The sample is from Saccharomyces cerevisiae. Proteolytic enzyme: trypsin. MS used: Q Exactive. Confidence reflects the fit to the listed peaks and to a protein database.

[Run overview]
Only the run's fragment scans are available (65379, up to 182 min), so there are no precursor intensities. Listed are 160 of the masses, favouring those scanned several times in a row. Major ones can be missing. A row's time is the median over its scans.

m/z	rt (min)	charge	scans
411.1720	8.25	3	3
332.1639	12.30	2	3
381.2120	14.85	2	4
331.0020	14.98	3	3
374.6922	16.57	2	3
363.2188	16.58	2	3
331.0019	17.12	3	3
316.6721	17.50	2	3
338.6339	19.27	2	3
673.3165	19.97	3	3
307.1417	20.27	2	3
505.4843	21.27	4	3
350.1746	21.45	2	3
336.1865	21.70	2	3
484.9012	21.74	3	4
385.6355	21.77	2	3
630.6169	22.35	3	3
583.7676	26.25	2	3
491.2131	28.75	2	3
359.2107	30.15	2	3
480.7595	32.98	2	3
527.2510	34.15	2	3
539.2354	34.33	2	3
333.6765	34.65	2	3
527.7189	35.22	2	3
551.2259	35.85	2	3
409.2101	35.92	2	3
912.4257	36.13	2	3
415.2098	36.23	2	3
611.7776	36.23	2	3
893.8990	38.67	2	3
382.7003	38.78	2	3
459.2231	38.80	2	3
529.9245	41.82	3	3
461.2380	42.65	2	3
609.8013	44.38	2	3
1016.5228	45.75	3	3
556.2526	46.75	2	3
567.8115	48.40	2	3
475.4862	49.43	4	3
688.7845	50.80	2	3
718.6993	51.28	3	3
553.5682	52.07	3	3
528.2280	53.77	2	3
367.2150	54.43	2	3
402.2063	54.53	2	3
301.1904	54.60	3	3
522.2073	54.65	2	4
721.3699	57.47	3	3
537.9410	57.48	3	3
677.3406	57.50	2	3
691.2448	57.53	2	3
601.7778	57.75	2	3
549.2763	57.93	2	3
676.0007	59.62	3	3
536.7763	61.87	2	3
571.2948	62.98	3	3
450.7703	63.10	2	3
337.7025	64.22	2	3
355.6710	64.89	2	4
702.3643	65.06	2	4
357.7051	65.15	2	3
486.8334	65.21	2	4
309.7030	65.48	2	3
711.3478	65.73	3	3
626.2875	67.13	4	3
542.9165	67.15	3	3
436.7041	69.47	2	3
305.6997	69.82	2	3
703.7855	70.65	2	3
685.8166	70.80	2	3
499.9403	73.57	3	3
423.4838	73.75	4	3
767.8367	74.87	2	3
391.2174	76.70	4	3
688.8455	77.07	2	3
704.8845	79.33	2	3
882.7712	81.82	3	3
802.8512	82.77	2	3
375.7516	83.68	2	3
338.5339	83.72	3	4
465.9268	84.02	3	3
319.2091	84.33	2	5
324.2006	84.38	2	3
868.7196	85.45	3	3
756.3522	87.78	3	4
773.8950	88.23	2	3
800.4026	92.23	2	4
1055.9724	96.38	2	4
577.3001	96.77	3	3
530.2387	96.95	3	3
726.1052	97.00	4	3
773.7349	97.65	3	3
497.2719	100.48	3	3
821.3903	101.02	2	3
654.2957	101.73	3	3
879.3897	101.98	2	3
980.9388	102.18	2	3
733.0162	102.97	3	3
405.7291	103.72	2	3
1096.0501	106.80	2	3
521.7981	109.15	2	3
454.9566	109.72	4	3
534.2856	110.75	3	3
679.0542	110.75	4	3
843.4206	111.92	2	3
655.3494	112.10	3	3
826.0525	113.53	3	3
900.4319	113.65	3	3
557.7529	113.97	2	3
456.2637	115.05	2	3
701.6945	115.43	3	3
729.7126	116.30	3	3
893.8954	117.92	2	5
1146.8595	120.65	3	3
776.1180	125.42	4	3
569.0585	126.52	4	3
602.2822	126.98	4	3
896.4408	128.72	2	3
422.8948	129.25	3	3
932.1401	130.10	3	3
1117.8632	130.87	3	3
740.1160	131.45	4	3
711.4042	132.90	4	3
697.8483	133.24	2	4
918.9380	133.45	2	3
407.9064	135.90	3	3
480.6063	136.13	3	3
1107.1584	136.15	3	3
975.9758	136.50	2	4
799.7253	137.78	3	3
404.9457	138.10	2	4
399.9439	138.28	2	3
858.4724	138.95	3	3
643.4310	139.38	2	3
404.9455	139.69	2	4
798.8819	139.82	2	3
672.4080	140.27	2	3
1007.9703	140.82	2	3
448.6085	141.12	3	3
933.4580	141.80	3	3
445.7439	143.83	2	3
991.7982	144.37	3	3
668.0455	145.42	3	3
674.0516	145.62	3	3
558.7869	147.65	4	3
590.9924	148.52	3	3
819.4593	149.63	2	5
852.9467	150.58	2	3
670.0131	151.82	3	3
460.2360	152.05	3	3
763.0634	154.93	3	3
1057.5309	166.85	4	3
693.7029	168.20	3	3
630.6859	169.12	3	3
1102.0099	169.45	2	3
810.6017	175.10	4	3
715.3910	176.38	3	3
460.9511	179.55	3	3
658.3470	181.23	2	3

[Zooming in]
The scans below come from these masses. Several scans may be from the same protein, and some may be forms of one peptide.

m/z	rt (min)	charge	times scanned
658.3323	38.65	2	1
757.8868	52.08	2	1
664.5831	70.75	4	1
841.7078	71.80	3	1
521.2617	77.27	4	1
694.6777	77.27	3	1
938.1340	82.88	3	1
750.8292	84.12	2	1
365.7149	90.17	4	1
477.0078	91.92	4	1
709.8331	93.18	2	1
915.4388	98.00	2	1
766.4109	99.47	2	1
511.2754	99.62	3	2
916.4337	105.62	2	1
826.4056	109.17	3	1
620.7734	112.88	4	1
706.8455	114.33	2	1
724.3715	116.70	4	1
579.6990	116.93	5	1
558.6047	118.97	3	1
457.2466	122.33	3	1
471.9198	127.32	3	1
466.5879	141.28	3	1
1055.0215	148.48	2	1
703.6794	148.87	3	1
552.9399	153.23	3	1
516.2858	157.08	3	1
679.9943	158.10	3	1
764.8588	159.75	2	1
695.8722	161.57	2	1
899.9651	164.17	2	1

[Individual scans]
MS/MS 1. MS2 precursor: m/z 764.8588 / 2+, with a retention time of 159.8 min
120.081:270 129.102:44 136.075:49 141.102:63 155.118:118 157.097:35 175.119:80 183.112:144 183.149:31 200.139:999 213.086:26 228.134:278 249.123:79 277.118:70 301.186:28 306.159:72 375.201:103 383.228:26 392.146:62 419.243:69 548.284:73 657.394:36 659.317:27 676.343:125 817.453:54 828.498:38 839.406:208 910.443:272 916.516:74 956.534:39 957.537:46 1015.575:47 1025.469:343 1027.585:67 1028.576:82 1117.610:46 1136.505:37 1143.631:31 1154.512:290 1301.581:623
Assigned peaks: 175.119 -> y1+, 306.159 -> y2+, 419.243 -> y3+, 548.284 -> y4+, 676.343 -> y5+, 839.406 -> y6+, 910.443 -> y7+, 1025.469 -> y8+, 1154.512 -> y9+, 1301.581 -> y10+, 228.134 -> b2+, 375.201 -> b3+, 659.317 -> y5-NH3+, 1136.505 -> y9-H2O+, 200.139 -> a2+, 249.123 -> FE-CO internal, 277.118 -> FE internal, 392.146 -> FED internal, 120.081 -> immonium F, 136.075 -> immonium Y
First choice: NIFEDAYQEIMR
Conf.: secure, 99%
From: E3 ubiquitin-protein ligase RSP5 (RSP5, P39940)

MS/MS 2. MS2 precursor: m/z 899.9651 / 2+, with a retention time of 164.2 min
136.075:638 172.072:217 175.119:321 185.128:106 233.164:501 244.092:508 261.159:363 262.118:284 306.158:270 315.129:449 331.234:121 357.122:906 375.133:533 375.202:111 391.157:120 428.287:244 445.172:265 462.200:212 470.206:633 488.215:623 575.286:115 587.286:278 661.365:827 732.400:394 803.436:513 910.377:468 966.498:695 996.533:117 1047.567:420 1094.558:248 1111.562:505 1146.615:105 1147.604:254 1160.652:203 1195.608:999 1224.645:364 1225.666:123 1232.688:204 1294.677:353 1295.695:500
Assigned peaks: 331.234 -> y3+, 996.533 -> y8+, 1111.562 -> y9+, 1224.645 -> y10+, 1295.695 -> y11+, 261.159 -> b2+, 375.202 -> b3+, 575.286 -> b5+, 1047.567 -> y9-CH4SO+, 1094.558 -> y9-NH3+, 1160.652 -> y10-CH4SO+, 233.164 -> a2+, 315.129 -> NEA internal, 391.157 -> FNE internal, 462.200 -> FNEA internal, 136.075 -> immonium Y
First choice: IFNEAIDYLM(ox)ELAIK
Conf.: secure, 99%
From: Methylthioribulose-1-phosphate dehydratase (MDE1, P47095)

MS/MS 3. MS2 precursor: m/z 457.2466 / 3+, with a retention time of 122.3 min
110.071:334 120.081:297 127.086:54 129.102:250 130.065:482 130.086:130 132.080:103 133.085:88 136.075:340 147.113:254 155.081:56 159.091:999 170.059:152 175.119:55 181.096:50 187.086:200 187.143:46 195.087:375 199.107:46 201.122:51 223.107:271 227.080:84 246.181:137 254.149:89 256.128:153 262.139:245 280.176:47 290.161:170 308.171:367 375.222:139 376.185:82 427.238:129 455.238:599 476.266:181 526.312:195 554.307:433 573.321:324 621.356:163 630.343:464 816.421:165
Assigned peaks: 147.113 -> y1+, 262.139 -> y2+, 375.222 -> y3+, 476.266 -> y4+, 573.321 -> y5+, 630.343 -> y6+, 816.421 -> y7+, 195.087 -> b2+, 308.171 -> b3+, 455.238 -> b4+, 554.307 -> b5+, 129.102 -> y1-H2O+, 130.086 -> y1-NH3+, 290.161 -> b3-H2O+, 280.176 -> a3+, 526.312 -> a5+, 127.086 -> GP-CO internal, 155.081 -> GP internal, 181.096 -> PT-H2O internal, 199.107 -> PT internal, 256.128 -> GPT internal, 110.071 -> immonium H, 120.081 -> immonium F, 159.091 -> immonium W
First choice: HGIFVWGPTIDK
Conf.: secure, 99%
From: Methylthioribulose-1-phosphate dehydratase (MDE1, P47095)

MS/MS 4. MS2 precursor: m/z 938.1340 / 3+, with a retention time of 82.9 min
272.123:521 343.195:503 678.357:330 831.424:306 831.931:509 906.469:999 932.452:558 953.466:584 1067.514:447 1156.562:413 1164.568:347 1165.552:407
Assigned peaks: 831.424 -> y15++, 953.466 -> y17++, 1067.514 -> y19++, 1164.568 -> y21++, 272.123 -> b3+, 678.357 -> b7+, 906.469 -> b9+, 831.931 -> y15++ 13C
First choice: VGDVLGHLDEDTATSSGRPREETITR as its M+1 isotope
Conf.: uncertain, 60%
From: E3 ubiquitin-protein ligase RSP5 (RSP5, P39940), if the peptide is right

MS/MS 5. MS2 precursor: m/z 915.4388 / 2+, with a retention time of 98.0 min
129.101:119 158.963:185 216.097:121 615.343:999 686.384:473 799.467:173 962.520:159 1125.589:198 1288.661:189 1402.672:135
Assigned peaks: 615.343 -> y6+, 686.384 -> y7+, 799.467 -> y8+, 962.520 -> y9+, 1125.589 -> y10+, 1288.661 -> y11+, 1402.672 -> y12+, 129.101 -> y1-H2O+, 216.097 -> NT internal
First choice: DPNTNYYYLAPSGVQK
Conf.: probable, 90%
From: Methylthioribulose-1-phosphate dehydratase (MDE1, P47095)

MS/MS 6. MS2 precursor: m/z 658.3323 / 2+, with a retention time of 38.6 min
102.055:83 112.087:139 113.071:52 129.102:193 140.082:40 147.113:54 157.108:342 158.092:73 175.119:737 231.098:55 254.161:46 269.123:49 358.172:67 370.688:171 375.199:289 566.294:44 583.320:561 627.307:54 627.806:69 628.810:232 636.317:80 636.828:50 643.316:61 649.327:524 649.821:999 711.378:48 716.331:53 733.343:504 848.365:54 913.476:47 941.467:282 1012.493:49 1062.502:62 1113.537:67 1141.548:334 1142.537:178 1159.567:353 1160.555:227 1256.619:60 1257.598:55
Assigned peaks: 175.119 -> y1+, 375.199 -> y3+, 733.343 -> y6+, 1062.502 -> y9+, 1159.567 -> y10+, 254.161 -> b2+, 583.320 -> b5+, 711.378 -> b6+, 941.467 -> b8+, 1141.548 -> b10+, 157.108 -> y1-H2O+, 158.092 -> y1-NH3+, 358.172 -> y3-NH3+, 1142.537 -> y10-NH3+, 566.294 -> b5-NH3+, 913.476 -> a8+, 649.327 -> prec-H2O++, 649.821 -> prec-NH3++, 231.098 -> TE internal, 102.055 -> immonium E, 112.087 -> immonium R-NH3
First choice: RPTLDQTEAER
Conf.: secure, 99%
From: E3 ubiquitin-protein ligase RSP5 (RSP5, P39940)

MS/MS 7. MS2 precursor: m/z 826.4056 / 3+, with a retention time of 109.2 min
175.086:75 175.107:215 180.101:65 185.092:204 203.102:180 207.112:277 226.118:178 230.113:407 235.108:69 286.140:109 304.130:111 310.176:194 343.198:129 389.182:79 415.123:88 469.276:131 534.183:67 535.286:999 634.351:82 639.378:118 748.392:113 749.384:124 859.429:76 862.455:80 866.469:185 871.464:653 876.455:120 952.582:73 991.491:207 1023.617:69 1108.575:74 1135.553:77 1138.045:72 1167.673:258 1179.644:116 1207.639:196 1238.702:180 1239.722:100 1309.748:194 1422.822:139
Assigned peaks: 310.176 -> y2+, 535.286 -> y4+, 634.351 -> y5+, 748.392 -> y6+, 876.455 -> y7+, 991.491 -> y8+, 871.464 -> y15++, 1138.045 -> y19++, 203.102 -> b2+, 859.429 -> y7-NH3+, 862.455 -> y15-H2O++, 185.092 -> b2-H2O+, 286.140 -> b3-H2O+, 175.107 -> a2+, 226.118 -> PQ internal, 304.130 -> TW(ox) internal, 389.182 -> PQY internal, 534.183 -> TW(ox)DD internal
First choice: TTTW(ox)DDPRLPSSLDQNVPQYK
Conf.: uncertain, 40%
From: E3 ubiquitin-protein ligase RSP5 (RSP5, P39940), if the peptide is right

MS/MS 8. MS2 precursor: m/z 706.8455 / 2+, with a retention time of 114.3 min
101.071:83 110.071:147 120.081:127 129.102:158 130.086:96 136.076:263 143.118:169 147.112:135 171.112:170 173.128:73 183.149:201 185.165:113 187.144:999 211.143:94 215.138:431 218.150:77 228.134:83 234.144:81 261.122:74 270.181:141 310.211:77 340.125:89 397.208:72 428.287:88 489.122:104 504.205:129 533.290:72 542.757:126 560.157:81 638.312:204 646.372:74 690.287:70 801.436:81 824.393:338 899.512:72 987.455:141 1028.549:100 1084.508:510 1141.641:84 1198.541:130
Assigned peaks: 147.112 -> y1+, 638.312 -> y5+, 824.393 -> y6+, 987.455 -> y7+, 1084.508 -> y8+, 542.757 -> y8++, 1198.541 -> y9+, 215.138 -> b2+, 129.102 -> y1-H2O+, 130.086 -> y1-NH3+, 187.144 -> a2+, 228.134 -> LN internal, 261.122 -> PY internal, 690.287 -> PYWNE internal, 120.081 -> immonium F, 136.076 -> immonium Y
First choice: TLNPYWNETFK
Conf.: secure, 99%
From: E3 ubiquitin-protein ligase RSP5 (RSP5, P39940)

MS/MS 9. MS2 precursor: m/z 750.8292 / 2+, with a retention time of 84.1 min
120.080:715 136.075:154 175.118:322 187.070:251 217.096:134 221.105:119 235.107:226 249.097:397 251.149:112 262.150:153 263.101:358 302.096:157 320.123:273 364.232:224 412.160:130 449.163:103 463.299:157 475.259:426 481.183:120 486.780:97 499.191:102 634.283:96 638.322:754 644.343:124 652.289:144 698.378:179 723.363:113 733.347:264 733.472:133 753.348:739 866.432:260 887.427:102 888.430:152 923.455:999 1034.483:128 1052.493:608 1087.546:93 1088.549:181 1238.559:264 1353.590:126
Assigned peaks: 175.118 -> y1+, 262.150 -> y2+, 475.259 -> y5+, 638.322 -> y6+, 753.348 -> y7+, 866.432 -> y8+, 923.455 -> y9+, 1052.493 -> y10+, 1238.559 -> y12+, 1353.590 -> y13+, 263.101 -> b2+, 320.123 -> b3+, 449.163 -> b4+, 1034.483 -> y10-H2O+, 235.107 -> a2+, 187.070 -> GE internal, 302.096 -> DGE internal, 120.080 -> immonium F, 136.075 -> immonium Y
First choice: FDGEEGLDYGGVSR
Conf.: probable, 90%
From: E3 ubiquitin-protein ligase RSP5 (RSP5, P39940)

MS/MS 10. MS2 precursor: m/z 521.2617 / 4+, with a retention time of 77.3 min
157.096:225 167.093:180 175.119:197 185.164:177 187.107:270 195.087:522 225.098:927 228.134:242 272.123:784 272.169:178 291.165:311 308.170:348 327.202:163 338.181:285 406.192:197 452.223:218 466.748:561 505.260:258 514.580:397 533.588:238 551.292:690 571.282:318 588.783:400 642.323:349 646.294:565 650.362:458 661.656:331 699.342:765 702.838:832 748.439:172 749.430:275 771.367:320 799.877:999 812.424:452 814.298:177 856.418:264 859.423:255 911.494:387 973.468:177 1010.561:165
Assigned peaks: 175.119 -> y1+, 272.169 -> y2+, 466.748 -> y9++, 588.783 -> y11++, 646.294 -> y12++, 702.838 -> y13++, 771.367 -> y14++, 514.580 -> y14+++, 799.877 -> y15++, 533.588 -> y15+++, 856.418 -> y16++, 571.282 -> y16+++, 661.656 -> y19+++, 157.096 -> b2+, 272.123 -> b3+, 167.093 -> GH-CO internal, 195.087 -> GH internal, 308.170 -> LGH internal
First choice: VGDVLGHLDEDTATSSGRPR
Conf.: secure, 99%
From: E3 ubiquitin-protein ligase RSP5 (RSP5, P39940)

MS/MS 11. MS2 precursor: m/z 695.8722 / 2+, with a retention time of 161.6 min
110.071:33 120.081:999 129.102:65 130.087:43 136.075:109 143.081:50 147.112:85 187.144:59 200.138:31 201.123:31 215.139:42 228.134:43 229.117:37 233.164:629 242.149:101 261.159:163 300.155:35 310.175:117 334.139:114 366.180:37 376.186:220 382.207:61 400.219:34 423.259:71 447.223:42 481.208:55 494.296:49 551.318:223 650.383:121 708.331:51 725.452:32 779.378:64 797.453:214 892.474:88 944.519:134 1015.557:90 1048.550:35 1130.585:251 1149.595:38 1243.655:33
Assigned peaks: 147.112 -> y1+, 310.175 -> y2+, 423.259 -> y3+, 494.296 -> y4+, 551.318 -> y5+, 650.383 -> y6+, 797.453 -> y7+, 944.519 -> y8+, 1015.557 -> y9+, 1130.585 -> y10+, 261.159 -> b2+, 376.186 -> b3+, 447.223 -> b4+, 129.102 -> y1-H2O+, 130.087 -> y1-NH3+, 233.164 -> a2+, 201.123 -> LD-CO internal, 228.134 -> VGA internal, 229.117 -> LD internal, 242.149 -> GAL internal, 300.155 -> LDA internal, 334.139 -> DAF internal, 366.180 -> AFF internal, 481.208 -> DAFF internal, 120.081 -> immonium F, 136.075 -> immonium Y
First choice: FLDAFFVGALYK
Conf.: secure, 99%
From: E3 ubiquitin-protein ligase RSP5 (RSP5, P39940)

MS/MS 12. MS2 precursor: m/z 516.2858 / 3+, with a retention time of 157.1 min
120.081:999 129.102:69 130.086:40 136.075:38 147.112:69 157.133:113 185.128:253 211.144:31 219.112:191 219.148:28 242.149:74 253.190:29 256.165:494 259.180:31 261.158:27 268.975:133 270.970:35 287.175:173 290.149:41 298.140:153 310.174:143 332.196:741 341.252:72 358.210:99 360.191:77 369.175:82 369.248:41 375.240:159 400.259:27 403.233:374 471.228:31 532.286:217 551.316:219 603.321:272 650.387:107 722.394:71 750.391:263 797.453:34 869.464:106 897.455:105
Against scan 11, the neutral mass is about 156.11 Da heavier. The peaks in common include scan 11's y1+, y2+, y5+, y6+ and y7+. Shifted by that mass: scan 11's b3+ to 532.286 (b4+ here), b4+ to 603.321 (b5+ here).
Assigned peaks: 147.112 -> y1+, 310.174 -> y2+, 551.316 -> y5+, 650.387 -> y6+, 797.453 -> y7+, 532.286 -> b4+, 603.321 -> b5+, 750.391 -> b6+, 897.455 -> b7+, 129.102 -> y1-H2O+, 130.086 -> y1-NH3+, 722.394 -> a6+, 869.464 -> a7+, 157.133 -> AL-CO internal, 185.128 -> AL internal, 219.112 -> AF internal, 242.149 -> GAL internal, 261.158 -> FL internal, 120.081 -> immonium F, 136.075 -> immonium Y
First choice: RFLDAFFVGALYK
Conf.: secure, 99%
From: E3 ubiquitin-protein ligase RSP5 (RSP5, P39940)

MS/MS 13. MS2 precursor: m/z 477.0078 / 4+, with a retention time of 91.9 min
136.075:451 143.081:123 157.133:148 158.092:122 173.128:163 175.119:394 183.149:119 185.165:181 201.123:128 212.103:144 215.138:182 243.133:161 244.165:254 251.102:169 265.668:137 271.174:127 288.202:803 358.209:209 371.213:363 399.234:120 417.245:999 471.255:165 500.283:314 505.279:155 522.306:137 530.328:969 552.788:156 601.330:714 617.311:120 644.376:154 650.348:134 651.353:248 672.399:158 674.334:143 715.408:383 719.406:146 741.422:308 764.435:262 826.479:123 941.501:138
Assigned peaks: 175.119 -> y1+, 288.202 -> y2+, 417.245 -> y3+, 530.328 -> y4+, 265.668 -> y4++, 672.399 -> y6+, 500.283 -> b4+, 601.330 -> b5+, 826.479 -> b7+, 941.501 -> b8+, 471.255 -> b8++, 552.788 -> b9++, 617.311 -> b10++, 158.092 -> y1-NH3+, 271.174 -> y2-NH3+, 399.234 -> y3-H2O+, 143.081 -> AA internal, 215.138 -> IT internal, 243.133 -> IE internal, 136.075 -> immonium Y
First choice: RITETPKDYEAAIELR
Conf.: secure, 99%
From: Hydroxymethylglutaryl-CoA synthase (ERG13, P54839)

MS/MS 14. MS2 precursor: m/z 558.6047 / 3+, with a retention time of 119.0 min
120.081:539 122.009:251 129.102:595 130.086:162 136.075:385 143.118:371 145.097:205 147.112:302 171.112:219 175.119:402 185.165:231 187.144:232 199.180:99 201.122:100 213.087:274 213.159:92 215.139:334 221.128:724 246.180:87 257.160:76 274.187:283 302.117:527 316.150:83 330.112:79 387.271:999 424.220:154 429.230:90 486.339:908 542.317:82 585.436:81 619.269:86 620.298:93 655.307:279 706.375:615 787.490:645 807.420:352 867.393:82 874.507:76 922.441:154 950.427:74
Assigned peaks: 175.119 -> y1+, 274.187 -> y2+, 387.271 -> y3+, 486.339 -> y4+, 706.375 -> y6+, 807.420 -> y7+, 922.441 -> y8+, 655.307 -> b5+, 867.393 -> b7+, 257.160 -> y2-NH3+, 950.427 -> b8-H2O+, 221.128 -> a2+, 143.118 -> AV-CO internal, 171.112 -> AV internal, 185.165 -> VI-CO internal, 213.087 -> PD internal, 213.159 -> VI internal, 120.081 -> immonium F, 136.075 -> immonium Y
First choice: TFKDYPDTC(mmts)AVIVR
Conf.: secure, 99%
From: Methylthioribulose-1-phosphate dehydratase (MDE1, P47095)

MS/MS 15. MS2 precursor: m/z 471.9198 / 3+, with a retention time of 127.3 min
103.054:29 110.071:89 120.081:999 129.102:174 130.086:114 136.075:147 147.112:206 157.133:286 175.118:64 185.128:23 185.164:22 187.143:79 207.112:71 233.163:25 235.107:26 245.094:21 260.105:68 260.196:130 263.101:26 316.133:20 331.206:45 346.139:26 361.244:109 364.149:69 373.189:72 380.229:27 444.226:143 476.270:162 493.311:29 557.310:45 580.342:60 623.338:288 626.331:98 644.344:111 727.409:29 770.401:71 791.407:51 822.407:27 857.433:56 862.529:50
Assigned peaks: 147.112 -> y1+, 260.196 -> y2+, 361.244 -> y3+, 476.270 -> y4+, 623.338 -> y5+, 770.401 -> y6+, 857.433 -> y7+, 373.189 -> b3+, 444.226 -> b4+, 557.310 -> b5+, 644.344 -> b6+, 791.407 -> b7+, 129.102 -> y1-H2O+, 130.086 -> y1-NH3+, 380.229 -> b4-CH4SO+, 493.311 -> b5-CH4SO+, 580.342 -> b6-CH4SO+, 626.331 -> b6-H2O+, 727.409 -> b7-CH4SO+, 157.133 -> AL-CO internal, 185.128 -> AL internal, 207.112 -> SF-CO internal, 235.107 -> SF internal, 245.094 -> PM(ox) internal, 263.101 -> FD internal, 316.133 -> PM(ox)A internal, 346.139 -> FDT-H2O internal, 364.149 -> FDT internal, 120.081 -> immonium F
First choice: KPM(ox)ALSFFDTLK
Conf.: secure, 99%
From: Methylthioribulose-1-phosphate dehydratase (MDE1, P47095)

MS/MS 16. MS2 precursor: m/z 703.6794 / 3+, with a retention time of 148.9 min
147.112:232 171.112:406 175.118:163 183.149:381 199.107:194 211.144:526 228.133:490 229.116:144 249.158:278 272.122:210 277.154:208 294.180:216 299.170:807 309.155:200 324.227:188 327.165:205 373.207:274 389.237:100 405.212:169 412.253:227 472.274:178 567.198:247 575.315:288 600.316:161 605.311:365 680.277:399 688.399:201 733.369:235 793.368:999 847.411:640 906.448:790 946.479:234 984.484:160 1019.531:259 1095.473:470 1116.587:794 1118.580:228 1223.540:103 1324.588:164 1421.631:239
Assigned peaks: 147.112 -> y1+, 389.237 -> y3+, 605.311 -> y5+, 733.369 -> y6+, 847.411 -> y7+, 946.479 -> y8+, 1095.473 -> y9+, 1223.540 -> y10+, 1324.588 -> y11+, 1421.631 -> y12+, 171.112 -> b2+, 299.170 -> b3+, 412.253 -> b4+, 575.315 -> b5+, 688.399 -> b6+, 309.155 -> PTQ-H2O internal, 327.165 -> PTQ internal, 405.212 -> QIY internal
First choice: GIQIYIPTQC(mmts)VNQSELEK
Conf.: probable, 90%
From: Hydroxymethylglutaryl-CoA synthase (ERG13, P54839)

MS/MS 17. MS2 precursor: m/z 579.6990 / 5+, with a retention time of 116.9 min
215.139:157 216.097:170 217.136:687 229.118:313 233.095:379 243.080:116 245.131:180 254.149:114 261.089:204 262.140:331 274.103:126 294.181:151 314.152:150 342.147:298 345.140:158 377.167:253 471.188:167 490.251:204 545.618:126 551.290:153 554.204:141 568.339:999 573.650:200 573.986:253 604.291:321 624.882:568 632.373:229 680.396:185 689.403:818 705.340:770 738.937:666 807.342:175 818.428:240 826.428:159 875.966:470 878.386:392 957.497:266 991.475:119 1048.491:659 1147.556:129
Assigned peaks: 262.140 -> y2+, 377.167 -> y3+, 490.251 -> y4+, 604.291 -> y5+, 705.340 -> y6+, 818.428 -> y7+, 826.428 -> b15++, 551.290 -> b15+++, 875.966 -> b16++, 957.497 -> b17++
First choice: KNFKPQGSIEHLQSGVYYLTNIDDK
Conf.: probable, 90%
From: Hydroxymethylglutaryl-CoA synthase (ERG13, P54839)

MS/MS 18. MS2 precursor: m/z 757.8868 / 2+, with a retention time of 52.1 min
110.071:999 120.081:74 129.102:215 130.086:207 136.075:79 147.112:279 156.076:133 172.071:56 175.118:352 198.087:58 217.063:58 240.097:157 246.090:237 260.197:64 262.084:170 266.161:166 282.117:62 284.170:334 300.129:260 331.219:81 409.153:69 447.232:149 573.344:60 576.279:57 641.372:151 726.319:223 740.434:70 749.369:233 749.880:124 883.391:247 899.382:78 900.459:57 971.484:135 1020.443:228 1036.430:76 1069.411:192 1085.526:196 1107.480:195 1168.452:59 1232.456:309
Assigned peaks: 175.118 -> y1+, 331.219 -> y2+, 573.344 -> y4+, 172.071 -> b2+, 300.129 -> b3+, 971.484 -> y8-NH3+, 1085.526 -> y9-NH3+, 282.117 -> b3-H2O+, 749.369 -> prec-NH3++
First choice: GNQLNANTELERR
Conf.: probable, 90%
From: E3 ubiquitin-protein ligase RSP5 (RSP5, P39940)

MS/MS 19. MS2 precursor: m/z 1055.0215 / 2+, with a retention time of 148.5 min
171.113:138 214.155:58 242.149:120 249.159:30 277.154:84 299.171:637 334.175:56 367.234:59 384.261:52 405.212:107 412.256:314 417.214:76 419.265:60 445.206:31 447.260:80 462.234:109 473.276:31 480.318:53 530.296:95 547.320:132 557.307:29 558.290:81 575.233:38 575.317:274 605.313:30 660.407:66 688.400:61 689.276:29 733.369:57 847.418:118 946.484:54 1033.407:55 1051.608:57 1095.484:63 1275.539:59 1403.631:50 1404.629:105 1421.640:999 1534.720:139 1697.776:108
Same neutral mass as scan 16, at another charge and at about the same time. The peaks in common include that scan's b5+, b6+, y5+, y6+, y7+, y8+, y9+ and y12+.
Assigned peaks: 605.313 -> y5+, 733.369 -> y6+, 847.418 -> y7+, 946.484 -> y8+, 1095.484 -> y9+, 1421.640 -> y12+, 1534.720 -> y13+, 1697.776 -> y14+, 171.113 -> b2+, 299.171 -> b3+, 412.256 -> b4+, 575.317 -> b5+, 688.400 -> b6+, 1403.631 -> y12-H2O+, 557.307 -> b5-H2O+, 558.290 -> b5-NH3+, 384.261 -> a4+, 547.320 -> a5+, 660.407 -> a6+, 214.155 -> IQ-CO internal, 242.149 -> IQ internal, 249.159 -> IY-CO internal, 277.154 -> IY internal, 405.212 -> QIY internal, 575.233 -> PTQC(mmts)V internal, 689.276 -> PTQC(mmts)VN internal
First choice: GIQIYIPTQC(mmts)VNQSELEK
Conf.: secure, 99%
From: Hydroxymethylglutaryl-CoA synthase (ERG13, P54839)

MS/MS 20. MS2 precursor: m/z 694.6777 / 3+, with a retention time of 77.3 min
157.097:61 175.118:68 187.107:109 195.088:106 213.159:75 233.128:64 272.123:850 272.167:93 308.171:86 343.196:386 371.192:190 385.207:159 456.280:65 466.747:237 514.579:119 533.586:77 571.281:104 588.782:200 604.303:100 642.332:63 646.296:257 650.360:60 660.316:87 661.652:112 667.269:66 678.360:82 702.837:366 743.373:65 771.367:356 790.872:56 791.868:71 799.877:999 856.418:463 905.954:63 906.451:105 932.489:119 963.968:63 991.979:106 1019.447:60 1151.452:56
The same neutral mass as scan 10, in a different charge state and at about the same time. Recurring here: that scan's y9++, y11++, y12++, y13++, y14++, y15++, y16++ and y19+++.
Assigned peaks: 175.118 -> y1+, 272.167 -> y2+, 932.489 -> y9+, 466.747 -> y9++, 588.782 -> y11++, 646.296 -> y12++, 702.837 -> y13++, 771.367 -> y14++, 799.877 -> y15++, 856.418 -> y16++, 905.954 -> y17++, 604.303 -> y17+++, 991.979 -> y19++, 661.652 -> y19+++, 157.097 -> b2+, 272.123 -> b3+, 371.192 -> b4+, 678.360 -> b7+, 642.332 -> y6-NH3+, 743.373 -> y7-NH3+, 790.872 -> y15-H2O++, 343.196 -> a4+, 650.360 -> a7+, 195.088 -> GH internal, 213.159 -> VL internal, 308.171 -> LGH internal, 385.207 -> GDVL internal, 906.451 -> y17++ 13C
First choice: VGDVLGHLDEDTATSSGRPR
Conf.: secure, 99%
From: E3 ubiquitin-protein ligase RSP5 (RSP5, P39940)

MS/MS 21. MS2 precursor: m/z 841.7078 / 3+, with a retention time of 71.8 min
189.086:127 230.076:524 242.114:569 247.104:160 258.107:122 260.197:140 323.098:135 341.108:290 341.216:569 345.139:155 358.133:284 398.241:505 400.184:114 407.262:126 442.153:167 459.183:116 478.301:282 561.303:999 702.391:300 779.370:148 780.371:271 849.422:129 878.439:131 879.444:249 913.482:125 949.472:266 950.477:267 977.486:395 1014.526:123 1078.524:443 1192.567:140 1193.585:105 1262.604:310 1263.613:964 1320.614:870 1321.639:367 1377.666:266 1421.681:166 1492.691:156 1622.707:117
Assigned peaks: 260.197 -> y2+, 407.262 -> y3+, 478.301 -> y4+, 702.391 -> y6+, 849.422 -> y7+, 977.486 -> y9+, 1078.524 -> y10+, 1192.567 -> y11+, 1320.614 -> y12+, 1377.666 -> y13+, 1492.691 -> y14+, 230.076 -> b2+, 358.133 -> b3+, 459.183 -> b4+, 913.482 -> y9-CH4SO+, 1014.526 -> y10-CH4SO+, 341.108 -> b3-NH3+, 442.153 -> b4-NH3+, 258.107 -> ADA internal, 345.139 -> SADA internal
First choice: DNQTSADAVEDGQNTGAM(ox)SHAFIK
Conf.: secure, 99%
From: Metacaspase-1 (MCA1, Q08601)

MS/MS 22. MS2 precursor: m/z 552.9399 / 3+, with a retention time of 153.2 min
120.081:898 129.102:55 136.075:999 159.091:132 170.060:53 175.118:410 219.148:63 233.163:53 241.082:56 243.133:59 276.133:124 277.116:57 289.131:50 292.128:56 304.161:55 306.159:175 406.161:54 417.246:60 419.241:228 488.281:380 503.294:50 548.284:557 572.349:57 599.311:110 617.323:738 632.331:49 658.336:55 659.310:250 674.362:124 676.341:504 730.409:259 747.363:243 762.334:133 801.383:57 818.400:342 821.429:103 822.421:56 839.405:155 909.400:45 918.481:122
Relative to scan 1, this peptide measures about 128.09 Da heavier. Shared peaks include scan 1's y1+, y2+, y3+, y4+, y5+ and y6+. Shifted by that mass: scan 1's b3+ to 503.294 (b4+ here).
Assigned peaks: 175.118 -> y1+, 306.159 -> y2+, 419.241 -> y3+, 548.284 -> y4+, 676.341 -> y5+, 839.405 -> y6+, 503.294 -> b4+, 632.331 -> b5+, 747.363 -> b6+, 818.400 -> b7+, 289.131 -> y2-NH3+, 658.336 -> y5-H2O+, 659.310 -> y5-NH3+, 243.133 -> EI internal, 277.116 -> FE internal, 292.128 -> YQ internal, 120.081 -> immonium F, 136.075 -> immonium Y
First choice: KNIFEDAYQEIMR
Conf.: secure, 99%
From: E3 ubiquitin-protein ligase RSP5 (RSP5, P39940)

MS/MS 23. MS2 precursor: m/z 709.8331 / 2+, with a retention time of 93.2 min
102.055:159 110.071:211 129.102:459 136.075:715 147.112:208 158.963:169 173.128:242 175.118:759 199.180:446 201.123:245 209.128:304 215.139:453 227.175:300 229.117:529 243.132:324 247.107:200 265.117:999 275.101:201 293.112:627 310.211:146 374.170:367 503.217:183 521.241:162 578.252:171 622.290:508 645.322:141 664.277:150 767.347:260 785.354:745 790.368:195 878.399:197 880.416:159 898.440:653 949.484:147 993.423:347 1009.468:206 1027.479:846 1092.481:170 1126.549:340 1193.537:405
Assigned peaks: 175.118 -> y1+, 521.241 -> y3+, 622.290 -> y4+, 785.354 -> y5+, 898.440 -> y6+, 1027.479 -> y7+, 1126.549 -> y8+, 293.112 -> b2+, 767.347 -> y5-H2O+, 275.101 -> b2-H2O+, 374.170 -> b3-H2O+, 102.055 -> a1+, 265.117 -> a2+, 201.123 -> VE-CO internal, 215.139 -> EL-CO internal, 229.117 -> VE internal, 243.132 -> EL internal, 136.075 -> immonium Y
First choice: EYVELYTQW(diox)R
Conf.: probable, 90%
From: E3 ubiquitin-protein ligase RSP5 (RSP5, P39940)

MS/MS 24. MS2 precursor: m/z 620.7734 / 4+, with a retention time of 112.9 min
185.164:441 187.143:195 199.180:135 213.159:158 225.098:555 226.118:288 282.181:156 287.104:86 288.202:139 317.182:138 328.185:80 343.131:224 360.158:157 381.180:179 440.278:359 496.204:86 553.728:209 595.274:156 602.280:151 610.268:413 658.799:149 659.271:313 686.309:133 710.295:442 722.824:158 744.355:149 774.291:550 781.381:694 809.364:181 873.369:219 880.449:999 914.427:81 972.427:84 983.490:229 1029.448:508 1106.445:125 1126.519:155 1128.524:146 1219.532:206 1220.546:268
Assigned peaks: 381.180 -> y3+, 496.204 -> y4+, 659.271 -> y5+, 774.291 -> y6+, 873.369 -> y7+, 225.098 -> b2+, 1106.445 -> b9+, 553.728 -> b9++, 1219.532 -> b10+, 610.268 -> b10++, 658.799 -> b11++, 722.824 -> b12++, 317.182 -> y3-CH4SO+, 595.274 -> y5-CH4SO+, 710.295 -> y6-CH4SO+, 809.364 -> y7-CH4SO+, 972.427 -> y8-CH4SO+, 328.185 -> VDL internal, 1220.546 -> b10+ 13C
First choice: SHTC(mmts)FNRVDLPQYVDYDSM(ox)K
Conf.: secure, 99%
From: E3 ubiquitin-protein ligase RSP5 (RSP5, P39940)

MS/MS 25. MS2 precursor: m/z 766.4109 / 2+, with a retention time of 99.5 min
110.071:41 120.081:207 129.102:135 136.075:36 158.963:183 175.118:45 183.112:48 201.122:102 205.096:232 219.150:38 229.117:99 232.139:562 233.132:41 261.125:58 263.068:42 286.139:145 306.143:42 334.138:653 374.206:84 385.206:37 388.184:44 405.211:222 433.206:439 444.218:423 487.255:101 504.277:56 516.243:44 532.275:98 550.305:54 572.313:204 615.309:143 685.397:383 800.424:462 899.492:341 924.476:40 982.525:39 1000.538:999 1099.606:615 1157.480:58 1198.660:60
Assigned peaks: 175.118 -> y1+, 232.139 -> y2+, 444.218 -> y4+, 572.313 -> y5+, 685.397 -> y6+, 800.424 -> y7+, 899.492 -> y8+, 1000.538 -> y9+, 1099.606 -> y10+, 550.305 -> y10++, 205.096 -> b2+, 334.138 -> b3+, 433.206 -> b4+, 532.275 -> b5+, 982.525 -> y9-H2O+, 615.309 -> b6-H2O+, 306.143 -> a3+, 405.211 -> a4+, 504.277 -> a5+, 183.112 -> VT-H2O internal, 201.122 -> VT internal, 229.117 -> EV internal, 286.139 -> GEV internal, 385.206 -> GEVV internal, 120.081 -> immonium F
First choice: FGEVVTVDLKPDGR
Conf.: secure, 99%
From: E3 ubiquitin-protein ligase RSP5 (RSP5, P39940)

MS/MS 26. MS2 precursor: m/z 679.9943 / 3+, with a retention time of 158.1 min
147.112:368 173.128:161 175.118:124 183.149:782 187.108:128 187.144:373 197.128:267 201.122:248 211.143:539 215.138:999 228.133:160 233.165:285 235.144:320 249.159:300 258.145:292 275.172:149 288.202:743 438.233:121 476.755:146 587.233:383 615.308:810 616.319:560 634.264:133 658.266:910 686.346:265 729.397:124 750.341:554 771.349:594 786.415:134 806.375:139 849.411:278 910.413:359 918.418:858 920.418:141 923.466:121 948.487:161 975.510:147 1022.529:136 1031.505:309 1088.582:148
Assigned peaks: 147.112 -> y1+, 275.172 -> y2+, 438.233 -> y3+, 587.233 -> y4+, 658.266 -> y5+, 771.349 -> y6+, 918.418 -> y7+, 1031.505 -> y8+, 615.308 -> y10++, 910.413 -> b8+, 258.145 -> y2-NH3+, 249.159 -> a2+
First choice: LYKPSAC(mmts)TPLFLAC(mmts)YQK
Conf.: secure, 99%
From: Methylthioribulose-1-phosphate dehydratase (MDE1, P47095)

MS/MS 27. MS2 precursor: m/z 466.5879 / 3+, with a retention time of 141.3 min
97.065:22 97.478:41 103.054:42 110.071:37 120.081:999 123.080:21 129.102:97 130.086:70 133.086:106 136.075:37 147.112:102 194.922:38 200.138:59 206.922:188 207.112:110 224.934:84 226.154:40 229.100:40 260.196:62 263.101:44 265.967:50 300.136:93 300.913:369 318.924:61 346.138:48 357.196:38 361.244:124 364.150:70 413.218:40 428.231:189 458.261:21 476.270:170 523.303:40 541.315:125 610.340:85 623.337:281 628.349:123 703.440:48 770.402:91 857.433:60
Against scan 15, the neutral mass is about 16.00 Da lighter. Recurring here: that scan's y1+, y2+, y3+, y4+, y5+, y6+ and y7+. Moved by the same mass: scan 15's b3+ to 357.196, b4+ to 428.231, b5+ to 541.315, b6+ to 628.349.
Assigned peaks: 147.112 -> y1+, 260.196 -> y2+, 361.244 -> y3+, 476.270 -> y4+, 623.337 -> y5+, 770.402 -> y6+, 857.433 -> y7+, 226.154 -> b2+, 357.196 -> b3+, 428.231 -> b4+, 541.315 -> b5+, 628.349 -> b6+, 129.102 -> y1-H2O+, 130.086 -> y1-NH3+, 458.261 -> y4-H2O+, 523.303 -> b5-H2O+, 610.340 -> b6-H2O+, 229.100 -> PM internal, 263.101 -> FD internal, 300.136 -> PMA internal, 346.138 -> FDT-H2O internal, 364.150 -> FDT internal, 413.218 -> PMAL internal, 120.081 -> immonium F
First choice: KPMALSFFDTLK
Conf.: secure, 99%
From: Methylthioribulose-1-phosphate dehydratase (MDE1, P47095)

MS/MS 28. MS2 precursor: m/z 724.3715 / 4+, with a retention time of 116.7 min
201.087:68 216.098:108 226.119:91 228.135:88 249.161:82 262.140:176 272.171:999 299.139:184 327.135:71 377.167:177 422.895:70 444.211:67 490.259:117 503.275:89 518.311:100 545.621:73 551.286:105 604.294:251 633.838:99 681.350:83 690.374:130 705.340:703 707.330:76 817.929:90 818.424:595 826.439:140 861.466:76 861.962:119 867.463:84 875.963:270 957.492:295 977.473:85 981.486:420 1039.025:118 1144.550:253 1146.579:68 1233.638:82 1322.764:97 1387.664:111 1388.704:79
The same neutral mass as scan 17, in a different charge state and at about the same time. Recurring here: scan 17's b16++, b17++, y2+, y3+, y4+, y5+, y6+ and y7+.
Assigned peaks: 262.140 -> y2+, 377.167 -> y3+, 490.259 -> y4+, 604.294 -> y5+, 705.340 -> y6+, 818.424 -> y7+, 981.486 -> y8+, 1144.550 -> y9+, 1387.664 -> y12+, 518.311 -> b4+, 633.838 -> b11++, 422.895 -> b11+++, 690.374 -> b12++, 503.275 -> b13+++, 826.439 -> b15++, 551.286 -> b15+++, 875.963 -> b16++, 957.492 -> b17++, 1039.025 -> b18++, 226.119 -> b2-NH3+, 817.929 -> b15-NH3++, 867.463 -> b16-NH3++, 216.098 -> QS internal, 228.135 -> NI internal, 299.139 -> YY-CO internal, 327.135 -> YY internal, 444.211 -> TNID internal
First choice: KNFKPQGSIEHLQSGVYYLTNIDDK
Conf.: secure, 99%
From: Hydroxymethylglutaryl-CoA synthase (ERG13, P54839)

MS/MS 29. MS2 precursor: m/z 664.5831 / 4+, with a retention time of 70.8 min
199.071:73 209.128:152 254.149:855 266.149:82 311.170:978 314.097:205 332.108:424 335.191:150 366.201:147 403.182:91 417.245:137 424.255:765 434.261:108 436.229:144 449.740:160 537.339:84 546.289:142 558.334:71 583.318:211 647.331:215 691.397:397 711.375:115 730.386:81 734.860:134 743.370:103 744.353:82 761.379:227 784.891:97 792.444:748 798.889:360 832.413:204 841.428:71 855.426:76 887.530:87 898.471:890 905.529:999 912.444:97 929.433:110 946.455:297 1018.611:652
Assigned peaks: 417.245 -> y3+, 209.128 -> y3++, 546.289 -> y4+, 647.331 -> y5+, 761.379 -> y6+, 832.413 -> y7+, 946.455 -> y8+, 583.318 -> b5+, 711.375 -> b6+, 734.860 -> b13++, 798.889 -> b14++, 855.426 -> b15++, 912.444 -> b16++, 743.370 -> y6-H2O+, 744.353 -> y6-NH3+, 929.433 -> y8-NH3+
First choice: RPTLDQTEAERGNQLNANTELER
Conf.: probable, 90%
From: E3 ubiquitin-protein ligase RSP5 (RSP5, P39940)

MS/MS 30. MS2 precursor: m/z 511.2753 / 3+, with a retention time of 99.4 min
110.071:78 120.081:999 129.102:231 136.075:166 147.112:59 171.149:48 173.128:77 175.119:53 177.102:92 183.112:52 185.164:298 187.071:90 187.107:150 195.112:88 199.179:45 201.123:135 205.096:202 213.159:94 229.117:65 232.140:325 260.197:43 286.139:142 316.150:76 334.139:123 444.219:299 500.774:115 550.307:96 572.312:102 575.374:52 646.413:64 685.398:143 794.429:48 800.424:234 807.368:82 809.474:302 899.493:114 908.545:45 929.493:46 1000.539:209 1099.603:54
The same neutral mass as scan 25, at another charge and at about the same time. The peaks in common include scan 25's y4+, y5+, y6+, y7+, y8+, y9+, y10+ and y10++.
Assigned peaks: 175.119 -> y1+, 232.140 -> y2+, 444.219 -> y4+, 572.312 -> y5+, 685.398 -> y6+, 800.424 -> y7+, 899.493 -> y8+, 1000.539 -> y9+, 500.774 -> y9++, 1099.603 -> y10+, 550.307 -> y10++, 205.096 -> b2+, 334.139 -> b3+, 177.102 -> a2+, 173.128 -> VT-CO internal, 183.112 -> VT-H2O internal, 187.071 -> GE internal, 201.123 -> VT internal, 229.117 -> EV internal, 286.139 -> GEV internal, 316.150 -> TVD internal, 120.081 -> immonium F
First choice: FGEVVTVDLKPDGR
Conf.: secure, 99%
From: E3 ubiquitin-protein ligase RSP5 (RSP5, P39940)

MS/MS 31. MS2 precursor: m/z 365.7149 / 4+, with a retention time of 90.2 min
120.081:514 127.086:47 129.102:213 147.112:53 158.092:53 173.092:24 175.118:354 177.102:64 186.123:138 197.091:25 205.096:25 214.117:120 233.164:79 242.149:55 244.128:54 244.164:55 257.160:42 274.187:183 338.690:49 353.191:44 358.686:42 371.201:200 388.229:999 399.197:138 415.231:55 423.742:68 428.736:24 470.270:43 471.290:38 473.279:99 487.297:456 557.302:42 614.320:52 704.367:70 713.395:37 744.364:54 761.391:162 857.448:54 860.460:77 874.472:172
Assigned peaks: 175.118 -> y1+, 274.187 -> y2+, 388.229 -> y3+, 487.297 -> y4+, 129.102 -> b2++, 557.302 -> b5+, 704.367 -> b6+, 874.472 -> b8+, 158.092 -> y1-NH3+, 257.160 -> y2-NH3+, 371.201 -> y3-NH3+, 470.270 -> y4-NH3+, 857.448 -> b8-NH3+, 428.736 -> b8-H2O++, 177.102 -> GF-CO internal, 186.123 -> VN-CO internal, 205.096 -> GF internal, 214.117 -> VN internal, 244.128 -> KD internal, 120.081 -> immonium F
First choice: KKDQGFLGVVNVR
Conf.: secure, 98%
From: E3 ubiquitin-protein ligase RSP5 (RSP5, P39940)

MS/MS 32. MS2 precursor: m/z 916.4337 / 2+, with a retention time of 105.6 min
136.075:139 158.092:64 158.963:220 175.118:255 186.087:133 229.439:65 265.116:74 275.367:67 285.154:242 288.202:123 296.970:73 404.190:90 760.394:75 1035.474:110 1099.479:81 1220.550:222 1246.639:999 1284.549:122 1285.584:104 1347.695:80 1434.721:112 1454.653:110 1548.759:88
Assigned peaks: 175.118 -> y1+, 404.190 -> y3+, 1099.479 -> y9+, 1284.549 -> y11+, 1454.653 -> y13+, 265.116 -> b2+, 158.092 -> y1-NH3+, 1035.474 -> y9-CH4SO+, 136.075 -> immonium Y
First choice: YTIGLGQTNM(ox)SFVNDR
Conf.: probable, 90%
From: Hydroxymethylglutaryl-CoA synthase (ERG13, P54839)

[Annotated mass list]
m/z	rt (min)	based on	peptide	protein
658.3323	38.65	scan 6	RPTLDQTEAER	RSP5
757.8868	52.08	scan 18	GNQLNANTELERR	RSP5
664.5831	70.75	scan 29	RPTLDQTEAERGNQLNANTELER	RSP5
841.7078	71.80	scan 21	DNQTSADAVEDGQNTGAM(ox)SHAFIK	MCA1
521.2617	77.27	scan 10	VGDVLGHLDEDTATSSGRPR	RSP5
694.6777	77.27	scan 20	VGDVLGHLDEDTATSSGRPR	RSP5
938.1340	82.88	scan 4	VGDVLGHLDEDTATSSGRPREETITR as its M+1 isotope (uncertain)	RSP5, if the peptide is right
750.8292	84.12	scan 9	FDGEEGLDYGGVSR	RSP5
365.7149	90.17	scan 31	KKDQGFLGVVNVR	RSP5
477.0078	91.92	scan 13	RITETPKDYEAAIELR	ERG13
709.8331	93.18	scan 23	EYVELYTQW(diox)R	RSP5
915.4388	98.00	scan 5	DPNTNYYYLAPSGVQK	MDE1
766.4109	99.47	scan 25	FGEVVTVDLKPDGR	RSP5
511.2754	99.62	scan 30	FGEVVTVDLKPDGR	RSP5
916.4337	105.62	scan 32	YTIGLGQTNM(ox)SFVNDR	ERG13
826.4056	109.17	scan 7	TTTW(ox)DDPRLPSSLDQNVPQYK (only a guess)	RSP5, if the peptide is right
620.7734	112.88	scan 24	SHTC(mmts)FNRVDLPQYVDYDSM(ox)K	RSP5
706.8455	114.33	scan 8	TLNPYWNETFK	RSP5
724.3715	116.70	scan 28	KNFKPQGSIEHLQSGVYYLTNIDDK	ERG13
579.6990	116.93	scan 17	KNFKPQGSIEHLQSGVYYLTNIDDK	ERG13
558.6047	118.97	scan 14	TFKDYPDTC(mmts)AVIVR	MDE1
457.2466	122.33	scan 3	HGIFVWGPTIDK	MDE1
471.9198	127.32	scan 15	KPM(ox)ALSFFDTLK	MDE1
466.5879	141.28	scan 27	KPMALSFFDTLK	MDE1
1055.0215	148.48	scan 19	GIQIYIPTQC(mmts)VNQSELEK	ERG13
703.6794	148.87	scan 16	GIQIYIPTQC(mmts)VNQSELEK	ERG13
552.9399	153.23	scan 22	KNIFEDAYQEIMR	RSP5
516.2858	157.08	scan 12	RFLDAFFVGALYK	RSP5
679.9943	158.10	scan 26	LYKPSAC(mmts)TPLFLAC(mmts)YQK	MDE1
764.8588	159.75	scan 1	NIFEDAYQEIMR	RSP5
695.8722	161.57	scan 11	FLDAFFVGALYK	RSP5
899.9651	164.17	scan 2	IFNEAIDYLM(ox)ELAIK	MDE1

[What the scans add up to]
- Scans 1, 6, 8, 9, 10, 11, 12, 18, 20, 22, 23, 24, 25, 29, 30 and 31: 14 peptides of E3 ubiquitin-protein ligase RSP5 (RSP5, P39940). These scans cover residues 46-56, 78-110, 259-282, 462-474, 488-501, 560-572, 618-631, 642-651 and 774-793 of its 809 residues. Scans 4 and 7 may belong here too.
- Scans 2, 3, 5, 14, 15, 26 and 27: 6 peptides of Methylthioribulose-1-phosphate dehydratase (MDE1, P47095). These scans cover residues 44-59, 83-99, 146-157, 177-190, 192-203 and 206-220 of its 244 residues.
- Scans 13, 16, 17, 19, 28 and 32: 4 peptides of Hydroxymethylglutaryl-CoA synthase (ERG13, P54839). These scans cover residues 53-70, 79-94, 436-451 and 458-482 of its 491 residues.